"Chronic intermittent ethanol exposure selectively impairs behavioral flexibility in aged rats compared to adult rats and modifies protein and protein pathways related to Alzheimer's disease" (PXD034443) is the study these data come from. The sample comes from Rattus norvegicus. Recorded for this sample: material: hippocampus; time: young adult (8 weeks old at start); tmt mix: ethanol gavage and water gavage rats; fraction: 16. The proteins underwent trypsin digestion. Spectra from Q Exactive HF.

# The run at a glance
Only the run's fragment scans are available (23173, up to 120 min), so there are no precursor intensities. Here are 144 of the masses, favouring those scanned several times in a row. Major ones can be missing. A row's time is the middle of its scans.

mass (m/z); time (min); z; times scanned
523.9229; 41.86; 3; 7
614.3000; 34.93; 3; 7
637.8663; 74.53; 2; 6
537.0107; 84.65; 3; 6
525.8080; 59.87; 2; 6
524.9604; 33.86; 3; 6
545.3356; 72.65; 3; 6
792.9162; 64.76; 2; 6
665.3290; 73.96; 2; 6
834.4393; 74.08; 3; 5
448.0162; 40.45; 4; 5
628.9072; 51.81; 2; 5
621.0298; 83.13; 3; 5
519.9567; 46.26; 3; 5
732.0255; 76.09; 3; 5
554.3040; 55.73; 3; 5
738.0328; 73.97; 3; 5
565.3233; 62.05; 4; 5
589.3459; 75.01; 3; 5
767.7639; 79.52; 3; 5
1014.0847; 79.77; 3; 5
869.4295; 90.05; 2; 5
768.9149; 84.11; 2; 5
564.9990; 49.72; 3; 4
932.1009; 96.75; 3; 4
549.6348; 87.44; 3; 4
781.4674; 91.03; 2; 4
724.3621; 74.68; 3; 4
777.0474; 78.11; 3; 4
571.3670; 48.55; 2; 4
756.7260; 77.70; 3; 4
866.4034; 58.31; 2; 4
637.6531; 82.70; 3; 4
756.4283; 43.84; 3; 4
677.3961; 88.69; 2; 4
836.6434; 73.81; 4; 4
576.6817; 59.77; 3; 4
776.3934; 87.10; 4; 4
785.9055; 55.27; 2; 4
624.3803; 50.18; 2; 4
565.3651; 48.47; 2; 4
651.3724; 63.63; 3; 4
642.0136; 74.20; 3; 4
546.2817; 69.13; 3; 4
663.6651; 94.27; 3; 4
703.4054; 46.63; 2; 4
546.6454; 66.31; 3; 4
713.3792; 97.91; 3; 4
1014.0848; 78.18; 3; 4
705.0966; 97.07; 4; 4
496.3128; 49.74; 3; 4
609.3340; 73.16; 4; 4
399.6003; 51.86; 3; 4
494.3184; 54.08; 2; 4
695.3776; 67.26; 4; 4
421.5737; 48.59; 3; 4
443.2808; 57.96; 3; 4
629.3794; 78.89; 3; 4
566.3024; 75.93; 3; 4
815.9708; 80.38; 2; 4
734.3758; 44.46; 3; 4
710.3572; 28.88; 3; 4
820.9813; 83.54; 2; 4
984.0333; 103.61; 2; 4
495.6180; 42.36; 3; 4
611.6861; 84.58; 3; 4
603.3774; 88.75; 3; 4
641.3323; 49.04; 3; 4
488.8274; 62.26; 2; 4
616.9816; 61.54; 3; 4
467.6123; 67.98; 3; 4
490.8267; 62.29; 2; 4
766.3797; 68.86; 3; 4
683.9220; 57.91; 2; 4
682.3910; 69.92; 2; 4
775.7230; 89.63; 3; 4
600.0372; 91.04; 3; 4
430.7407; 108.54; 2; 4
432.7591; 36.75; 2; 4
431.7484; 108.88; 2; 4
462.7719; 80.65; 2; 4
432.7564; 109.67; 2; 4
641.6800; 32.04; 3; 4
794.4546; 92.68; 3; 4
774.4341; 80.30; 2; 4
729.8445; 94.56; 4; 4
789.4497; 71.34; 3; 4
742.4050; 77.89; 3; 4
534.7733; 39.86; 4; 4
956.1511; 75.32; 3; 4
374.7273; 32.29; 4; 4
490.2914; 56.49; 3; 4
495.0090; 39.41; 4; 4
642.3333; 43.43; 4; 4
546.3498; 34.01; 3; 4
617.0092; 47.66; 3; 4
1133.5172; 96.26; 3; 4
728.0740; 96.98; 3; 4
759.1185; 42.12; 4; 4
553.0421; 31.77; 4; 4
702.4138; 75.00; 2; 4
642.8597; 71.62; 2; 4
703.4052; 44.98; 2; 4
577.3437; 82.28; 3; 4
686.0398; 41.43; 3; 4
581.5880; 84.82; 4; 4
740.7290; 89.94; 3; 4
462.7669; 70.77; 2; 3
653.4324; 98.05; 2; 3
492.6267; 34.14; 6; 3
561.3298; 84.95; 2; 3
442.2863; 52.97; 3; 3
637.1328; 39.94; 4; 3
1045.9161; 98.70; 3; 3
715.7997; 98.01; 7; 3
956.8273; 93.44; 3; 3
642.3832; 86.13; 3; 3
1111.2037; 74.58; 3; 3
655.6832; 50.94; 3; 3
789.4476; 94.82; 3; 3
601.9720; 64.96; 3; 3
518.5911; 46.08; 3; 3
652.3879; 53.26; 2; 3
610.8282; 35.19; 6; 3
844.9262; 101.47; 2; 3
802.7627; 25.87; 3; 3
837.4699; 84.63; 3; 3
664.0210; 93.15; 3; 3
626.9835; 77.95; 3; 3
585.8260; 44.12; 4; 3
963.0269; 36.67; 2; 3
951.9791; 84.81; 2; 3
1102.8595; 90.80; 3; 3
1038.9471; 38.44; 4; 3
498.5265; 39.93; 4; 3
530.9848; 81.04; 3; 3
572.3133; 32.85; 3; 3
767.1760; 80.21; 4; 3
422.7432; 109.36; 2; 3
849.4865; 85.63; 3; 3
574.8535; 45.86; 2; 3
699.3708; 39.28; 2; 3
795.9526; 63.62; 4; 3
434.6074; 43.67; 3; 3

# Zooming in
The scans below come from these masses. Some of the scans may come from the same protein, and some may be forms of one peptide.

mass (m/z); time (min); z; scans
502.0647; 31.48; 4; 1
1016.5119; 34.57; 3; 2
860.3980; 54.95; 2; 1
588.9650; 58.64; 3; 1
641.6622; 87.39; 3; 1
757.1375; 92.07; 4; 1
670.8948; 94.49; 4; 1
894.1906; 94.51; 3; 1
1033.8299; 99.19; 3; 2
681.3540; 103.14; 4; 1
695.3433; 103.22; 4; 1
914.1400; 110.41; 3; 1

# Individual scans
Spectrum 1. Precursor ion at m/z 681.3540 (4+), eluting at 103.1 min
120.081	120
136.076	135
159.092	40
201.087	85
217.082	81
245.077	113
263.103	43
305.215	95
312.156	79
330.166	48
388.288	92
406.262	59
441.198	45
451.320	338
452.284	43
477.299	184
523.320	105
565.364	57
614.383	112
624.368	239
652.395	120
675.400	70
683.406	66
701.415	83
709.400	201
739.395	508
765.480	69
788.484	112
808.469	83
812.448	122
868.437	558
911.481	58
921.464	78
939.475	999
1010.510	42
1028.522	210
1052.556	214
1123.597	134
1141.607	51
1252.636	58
Ion assignments: 451.320 is y1 | 614.383 is y2 | 701.415 is y3 | 812.448 is y4 | 1028.522 is y6 | 1141.607 is y7 | 406.262 is b1 | 477.299 is b2 | 624.368 is b3 | 739.395 is b4 | 868.437 is b5 | 939.475 is b6 | 1052.556 is b7 | 1123.597 is b8 | 1252.636 is b9 | 683.406 is y3-H2O | 1010.510 is y6-H2O | 921.464 is b6-H2O | 911.481 is a6 | 201.087 is internal EA | 217.082 is internal DT | 245.077 is internal DE | 263.103 is internal FD | 312.156 is internal LDT-H2O | 330.166 is internal LDT | 441.198 is internal LSEE(-18.01) | 120.081 is imm. F | 136.076 is imm. Y | 305.215 is tag ion
Sequence: (+304.21)-TAFDEAIAELDTLSEE(-18.01)SYK(+304.21) (toss-up); (+304.21)-TAFDEAIAELDTLSEES(-18.01)YK(+304.21) (long shot); (+304.21)-TAFDEAIAELDTLS(-18.01)EESYK(+304.21) (long shot); (+304.21)-TAFDEAIAELDTLSE(-18.01)ESYK(+304.21) (long shot)
The peaks do not settle the modification site.

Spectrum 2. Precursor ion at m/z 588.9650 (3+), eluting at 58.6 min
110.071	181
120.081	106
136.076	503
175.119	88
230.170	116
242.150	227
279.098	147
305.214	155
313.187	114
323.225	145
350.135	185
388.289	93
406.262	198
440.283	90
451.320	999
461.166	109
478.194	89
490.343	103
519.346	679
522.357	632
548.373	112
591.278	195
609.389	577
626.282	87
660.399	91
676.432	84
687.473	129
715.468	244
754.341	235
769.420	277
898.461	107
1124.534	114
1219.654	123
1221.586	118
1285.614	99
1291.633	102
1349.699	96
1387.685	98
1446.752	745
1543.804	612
Ion assignments: 451.320 is y1 | 522.357 is y2 | 609.389 is y3 | 769.420 is y4 | 898.461 is y5 | 242.150 is b2 | 313.187 is b3 | 591.278 is b5 | 754.341 is b6 | 279.098 is internal YD | 350.135 is internal AYD | 478.194 is internal QAYD | 136.076 is imm. Y | 305.214 is tag ion
Sequence: IQAYDYLEC(+57.02)SAK(+304.21) (near certain)

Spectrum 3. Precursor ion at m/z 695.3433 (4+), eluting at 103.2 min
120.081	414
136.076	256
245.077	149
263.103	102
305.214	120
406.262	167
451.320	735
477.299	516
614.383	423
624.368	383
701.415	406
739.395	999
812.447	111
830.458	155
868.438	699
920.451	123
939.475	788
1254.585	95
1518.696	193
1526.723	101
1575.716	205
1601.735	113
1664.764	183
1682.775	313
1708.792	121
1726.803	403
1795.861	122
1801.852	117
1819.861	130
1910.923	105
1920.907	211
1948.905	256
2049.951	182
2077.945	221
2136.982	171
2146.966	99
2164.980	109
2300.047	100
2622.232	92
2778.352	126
Ion assignments: 451.320 is y1 | 614.383 is y2 | 701.415 is y3 | 830.458 is y4 | 1726.803 is y12 | 920.451 is y13^2 | 1910.923 is y14 | 406.262 is b1 | 477.299 is b2 | 624.368 is b3 | 739.395 is b4 | 868.438 is b5 | 939.475 is b6 | 1518.696 is b11 | 1819.861 is b14 | 1948.905 is b15 | 2077.945 is b16 | 2164.980 is b17 | 812.447 is y4-H2O | 1708.792 is y12-H2O | 2136.982 is y16-H2O | 1601.735 is b12-H2O | 1801.852 is b14-H2O | 2146.966 is b17-H2O | 1920.907 is a15 | 2049.951 is a16 | 2778.352 is parent | 245.077 is internal DE | 263.103 is internal FD | 120.081 is imm. F | 136.076 is imm. Y | 305.214 is tag ion
Sequence: (+304.21)-TAFDEAIAELDTLSEESYK(+304.21) with a calcium ion in place of two protons (+37.947 Da) (unlocalised) (very likely)

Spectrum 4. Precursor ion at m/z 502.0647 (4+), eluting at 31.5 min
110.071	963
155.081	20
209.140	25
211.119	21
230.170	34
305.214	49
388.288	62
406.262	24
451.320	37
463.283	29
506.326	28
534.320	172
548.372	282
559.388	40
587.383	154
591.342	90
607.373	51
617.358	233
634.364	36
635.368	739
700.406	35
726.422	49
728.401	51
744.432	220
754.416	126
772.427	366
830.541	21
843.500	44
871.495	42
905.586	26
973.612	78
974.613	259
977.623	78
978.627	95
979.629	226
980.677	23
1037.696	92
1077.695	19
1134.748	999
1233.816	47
Ion assignments: 451.320 is y1 | 548.372 is y2 | 980.677 is y3 | 1037.696 is y4 | 1134.748 is y5 | 1233.816 is y6 | 406.262 is b1 | 463.283 is b2 | 534.320 is b3 | 635.368 is b4 | 772.427 is b5 | 871.495 is b6 | 617.358 is b4-H2O | 754.416 is b5-H2O | 506.326 is a3 | 607.373 is a4 | 744.432 is a5 | 843.500 is a6 | 155.081 is internal PG | 587.383 is internal PGK(+304.21) | 110.071 is imm. H | 305.214 is tag ion
Sequence: (+304.21)-TGATHVPGK(+304.21)PK(+304.21) (near certain)

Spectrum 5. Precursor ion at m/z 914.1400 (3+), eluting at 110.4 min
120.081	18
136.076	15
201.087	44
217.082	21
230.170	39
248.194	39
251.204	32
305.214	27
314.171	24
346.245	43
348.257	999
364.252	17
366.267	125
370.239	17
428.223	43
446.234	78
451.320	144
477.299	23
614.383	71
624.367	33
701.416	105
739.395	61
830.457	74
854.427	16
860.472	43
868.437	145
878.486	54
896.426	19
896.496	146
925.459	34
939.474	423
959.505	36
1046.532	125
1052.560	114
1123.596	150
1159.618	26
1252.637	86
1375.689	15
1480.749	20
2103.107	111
Relative to scan 3, the neutral mass is about 37.95 Da lighter. Shared peaks include scan 3's b3, b4, b5, b6, y1, y2, y3 and y4. Shifted by that mass: scan 3's b11 to 1480.749.
Ion assignments: 451.320 is y1 | 614.383 is y2 | 701.416 is y3 | 830.457 is y4 | 959.505 is y5 | 1046.532 is y6 | 1159.618 is y7 | 1375.689 is y9 | 477.299 is b2 | 624.367 is b3 | 739.395 is b4 | 868.437 is b5 | 939.474 is b6 | 1052.560 is b7 | 1123.596 is b8 | 1252.637 is b9 | 1480.749 is b11 | 201.087 is internal EA | 217.082 is internal DT | 314.171 is internal EAI | 120.081 is imm. F | 136.076 is imm. Y | 305.214 is tag ion
Sequence: (+304.21)-TAFDEAIAELDTLSEESYK(+304.21) (near certain)

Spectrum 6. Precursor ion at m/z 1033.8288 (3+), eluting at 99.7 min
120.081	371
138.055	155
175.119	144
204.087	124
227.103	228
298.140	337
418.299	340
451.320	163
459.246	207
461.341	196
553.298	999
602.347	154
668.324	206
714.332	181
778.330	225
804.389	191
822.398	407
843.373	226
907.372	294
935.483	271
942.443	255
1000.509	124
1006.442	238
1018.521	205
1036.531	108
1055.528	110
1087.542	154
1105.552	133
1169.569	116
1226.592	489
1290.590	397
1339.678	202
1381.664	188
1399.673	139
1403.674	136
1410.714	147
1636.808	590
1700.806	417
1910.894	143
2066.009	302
Ion assignments: 175.119 is y1 | 459.246 is y3 | 778.330 is y6 | 907.372 is y7 | 1006.442 is y8 | 1290.590 is y11 | 1403.674 is y12 | 1700.806 is y15 | 418.299 is b1 | 1399.673 is b10 | 714.332 is y6-CH4SO | 843.373 is y7-CH4SO | 942.443 is y8-CH4SO | 1055.528 is y9-CH4SO | 1169.569 is y10-CH4SO | 1226.592 is y11-CH4SO | 1339.678 is y12-CH4SO | 1410.714 is y13-CH4SO | 1636.808 is y15-CH4SO | 1105.552 is b8-H2O | 1381.664 is b10-H2O | 298.140 is internal PEA | 120.081 is imm. F
Sequence: (+304.21)-IC(+47.98)DPGLTAFEPEALGNLVEGM(+15.99)DFHR (long shot)

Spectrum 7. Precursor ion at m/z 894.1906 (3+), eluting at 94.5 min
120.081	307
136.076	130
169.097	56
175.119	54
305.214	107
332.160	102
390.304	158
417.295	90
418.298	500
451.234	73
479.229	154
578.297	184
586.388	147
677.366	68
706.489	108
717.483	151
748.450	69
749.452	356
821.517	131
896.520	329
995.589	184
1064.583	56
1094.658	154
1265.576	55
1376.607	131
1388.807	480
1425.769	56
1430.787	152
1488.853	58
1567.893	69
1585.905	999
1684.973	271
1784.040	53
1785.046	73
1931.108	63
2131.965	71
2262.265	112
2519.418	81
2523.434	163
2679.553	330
Ion assignments: 175.119 is y1 | 706.489 is y3 | 821.517 is y4 | 1388.807 is y9 | 1785.046 is y13 | 418.298 is b1 | 586.388 is b3 | 749.452 is b4 | 896.520 is b5 | 995.589 is b6 | 1094.658 is b7 | 390.304 is a1 | 169.097 is internal PA | 332.160 is internal PAY | 479.229 is internal PAYF | 578.297 is internal PAYFV | 677.366 is internal PAYFVV | 120.081 is imm. F | 136.076 is imm. Y | 305.214 is tag ion
Sequence: (+304.21)-LPAYFVVPTPLLEDDVK(+304.21)R (near certain)

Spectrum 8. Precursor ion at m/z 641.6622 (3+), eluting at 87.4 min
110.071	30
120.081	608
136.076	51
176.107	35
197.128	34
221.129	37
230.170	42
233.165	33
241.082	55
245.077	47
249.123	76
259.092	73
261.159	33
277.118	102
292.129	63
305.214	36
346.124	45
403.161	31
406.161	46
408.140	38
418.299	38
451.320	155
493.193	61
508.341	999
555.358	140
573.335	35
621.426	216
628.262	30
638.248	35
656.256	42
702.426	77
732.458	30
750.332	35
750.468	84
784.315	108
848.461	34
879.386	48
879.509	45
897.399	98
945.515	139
Ion assignments: 451.320 is y1 | 508.341 is y2 | 621.426 is y3 | 750.468 is y4 | 879.509 is y5 | 249.123 is b2 | 493.193 is b4 | 656.256 is b5 | 784.315 is b6 | 897.399 is b7 | 732.458 is y4-H2O | 638.248 is b5-H2O | 879.386 is b7-H2O | 221.129 is a2 | 628.262 is a5 | 233.165 is internal LF-CO | 241.082 is internal EE-H2O | 245.077 is internal DE | 259.092 is internal EE | 261.159 is internal LF | 277.118 is internal FE | 292.129 is internal YQ | 346.124 is internal TDE | 406.161 is internal FEE | 408.140 is internal DEY | 120.081 is imm. F | 136.076 is imm. Y | 305.214 is tag ion
Sequence: FTDEYQLFEELGK(+304.21) (near certain)

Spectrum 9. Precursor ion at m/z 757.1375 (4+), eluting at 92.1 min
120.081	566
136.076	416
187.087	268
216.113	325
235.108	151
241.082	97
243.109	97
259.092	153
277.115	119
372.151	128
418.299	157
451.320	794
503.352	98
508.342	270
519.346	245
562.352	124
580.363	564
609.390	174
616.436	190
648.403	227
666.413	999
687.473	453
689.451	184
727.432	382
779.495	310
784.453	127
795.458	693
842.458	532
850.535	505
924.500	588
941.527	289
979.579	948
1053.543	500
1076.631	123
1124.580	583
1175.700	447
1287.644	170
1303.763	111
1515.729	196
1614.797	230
Ion assignments: 451.320 is y1 | 580.363 is y2 | 727.432 is y3 | 842.458 is y4 | 941.527 is y5 | 418.299 is b1 | 519.346 is b2 | 666.413 is b3 | 795.458 is b4 | 924.500 is b5 | 1053.543 is b6 | 1124.580 is b7 | 1287.644 is b8 | 1515.729 is b10 | 1614.797 is b11 | 562.352 is y2-H2O | 648.403 is b3-H2O | 235.108 is internal AY | 241.082 is internal EE-H2O | 243.109 is internal NQ | 259.092 is internal EE | 372.151 is internal NQE | 120.081 is imm. F | 136.076 is imm. Y
Sequence: (+304.21)-LTFEEEAYNNVNQEVVDFEK(+304.21) (near certain)

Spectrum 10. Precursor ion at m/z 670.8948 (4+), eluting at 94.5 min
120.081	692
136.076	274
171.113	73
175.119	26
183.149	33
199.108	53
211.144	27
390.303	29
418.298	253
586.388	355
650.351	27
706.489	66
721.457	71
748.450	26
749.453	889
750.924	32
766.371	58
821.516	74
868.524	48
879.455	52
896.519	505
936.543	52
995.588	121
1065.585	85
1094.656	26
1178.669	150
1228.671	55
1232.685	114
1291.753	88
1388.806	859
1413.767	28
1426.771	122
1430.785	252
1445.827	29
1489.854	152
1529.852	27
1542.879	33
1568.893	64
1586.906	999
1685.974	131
Same neutral mass as scan 7, in a different charge state and at about the same time. The peaks in common include scan 7's b4, b5, b6, b7, y1, y3, y4 and y9.
Ion assignments: 175.119 is y1 | 706.489 is y3 | 821.516 is y4 | 936.543 is y5 | 1065.585 is y6 | 1178.669 is y7 | 1291.753 is y8 | 1388.806 is y9 | 1489.854 is y10 | 1586.906 is y11 | 1685.974 is y12 | 418.298 is b1 | 586.388 is b3 | 749.453 is b4 | 896.519 is b5 | 995.588 is b6 | 1094.656 is b7 | 1568.893 is y11-H2O | 390.303 is a1 | 721.457 is a4 | 868.524 is a5 | 171.113 is internal PT-CO | 183.149 is internal PL-CO | 199.108 is internal PT | 211.144 is internal PL | 120.081 is imm. F | 136.076 is imm. Y
Sequence: (+304.21)-LPAYFVVPTPLLEDDVK(+304.21)R (near certain)

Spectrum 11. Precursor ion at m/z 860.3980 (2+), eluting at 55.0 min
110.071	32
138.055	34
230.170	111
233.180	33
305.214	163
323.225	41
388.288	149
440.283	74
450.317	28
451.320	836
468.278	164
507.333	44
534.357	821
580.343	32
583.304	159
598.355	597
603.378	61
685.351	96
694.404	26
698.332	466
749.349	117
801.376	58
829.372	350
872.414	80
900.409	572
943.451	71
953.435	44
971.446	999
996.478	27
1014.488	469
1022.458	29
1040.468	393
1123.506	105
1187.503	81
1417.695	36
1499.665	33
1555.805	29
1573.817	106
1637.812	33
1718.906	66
Ion assignments: 451.320 is y1 | 598.355 is y2 | 749.349 is y3 | 1022.458 is y6 | 468.278 is b1 | 583.304 is b2 | 698.332 is b3 | 829.372 is b4 | 900.409 is b5 | 971.446 is b6 | 534.357 is y2-CH4SO | 580.343 is y2-H2O | 685.351 is y3-CH4SO | 953.435 is b6-H2O | 440.283 is a1 | 801.376 is a4 | 872.414 is a5 | 943.451 is a6 | 305.214 is tag ion
Sequence: (+304.21)-YDDMAAC(+47.98)M(+15.99)K(+304.21) (very likely)

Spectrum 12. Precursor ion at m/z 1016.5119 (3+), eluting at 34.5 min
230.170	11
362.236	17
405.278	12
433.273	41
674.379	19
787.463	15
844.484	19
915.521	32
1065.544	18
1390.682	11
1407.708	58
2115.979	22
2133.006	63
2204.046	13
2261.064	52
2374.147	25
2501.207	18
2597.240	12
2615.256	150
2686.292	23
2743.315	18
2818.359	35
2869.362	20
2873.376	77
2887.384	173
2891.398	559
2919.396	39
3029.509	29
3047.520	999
Ion assignments: 1065.544 is y13 | 1407.708 is y16 | 2133.006 is y25 | 2204.046 is y26 | 2261.064 is y27 | 2374.147 is y28 | 2615.256 is y31 | 2686.292 is y32 | 362.236 is b1 | 433.273 is b2 | 674.379 is b5 | 787.463 is b6 | 844.484 is b7 | 915.521 is b8 | 1390.682 is y16-NH3 | 2115.979 is y25-NH3 | 2597.240 is y31-H2O | 405.278 is a2 | 3047.520 is parent
Sequence: (+304.21)-GAP(+15.99)GAIGAP(+15.99)GPAGASGDRGEAGAAGPSGPAGPR (long shot)

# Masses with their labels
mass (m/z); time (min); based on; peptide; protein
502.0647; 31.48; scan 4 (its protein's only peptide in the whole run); (+304.21)-TGATHVPGK(+304.21)PK(+304.21); Btbd8 (rests on one peptide)
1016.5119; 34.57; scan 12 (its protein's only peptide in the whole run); (+304.21)-GAP(+15.99)GAIGAP(+15.99)GPAGASGDRGEAGAAGPSGPAGPR (only a guess); Col1a2, if the peptide is right (rests on one peptide)
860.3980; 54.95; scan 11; (+304.21)-YDDMAAC(+47.98)M(+15.99)K(+304.21); Ywhaz
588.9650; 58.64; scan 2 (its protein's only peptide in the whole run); IQAYDYLEC(+57.02)SAK(+304.21); Rhob (rests on one peptide)
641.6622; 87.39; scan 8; FTDEYQLFEELGK(+304.21); Camk2d
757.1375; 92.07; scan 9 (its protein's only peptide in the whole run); (+304.21)-LTFEEEAYNNVNQEVVDFEK(+304.21); Htatip2 (rests on one peptide)
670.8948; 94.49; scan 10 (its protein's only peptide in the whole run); (+304.21)-LPAYFVVPTPLLEDDVK(+304.21)R; Mtmr12 (rests on one peptide)
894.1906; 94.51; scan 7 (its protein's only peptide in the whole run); (+304.21)-LPAYFVVPTPLLEDDVK(+304.21)R; Mtmr12 (rests on one peptide)
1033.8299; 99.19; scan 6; (+304.21)-IC(+47.98)DPGLTAFEPEALGNLVEGM(+15.99)DFHR (only a guess); Camk2d, if the peptide is right
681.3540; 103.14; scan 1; (+304.21)-TAFDEAIAELDTLSEE(-18.01)SYK(+304.21) (site uncertain); Ywhaz
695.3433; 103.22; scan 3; (+304.21)-TAFDEAIAELDTLSEESYK(+304.21) + a calcium ion in place of two protons (+37.947 Da) (site open); Ywhaz
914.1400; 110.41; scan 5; (+304.21)-TAFDEAIAELDTLSEESYK(+304.21); Ywhaz

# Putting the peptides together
- Scans 1, 3, 5 and 11: 2 peptides of 14-3-3 protein zeta/delta (Ywhaz, P63102). These scans cover residues 19-27 and 194-212 of its 245 residues.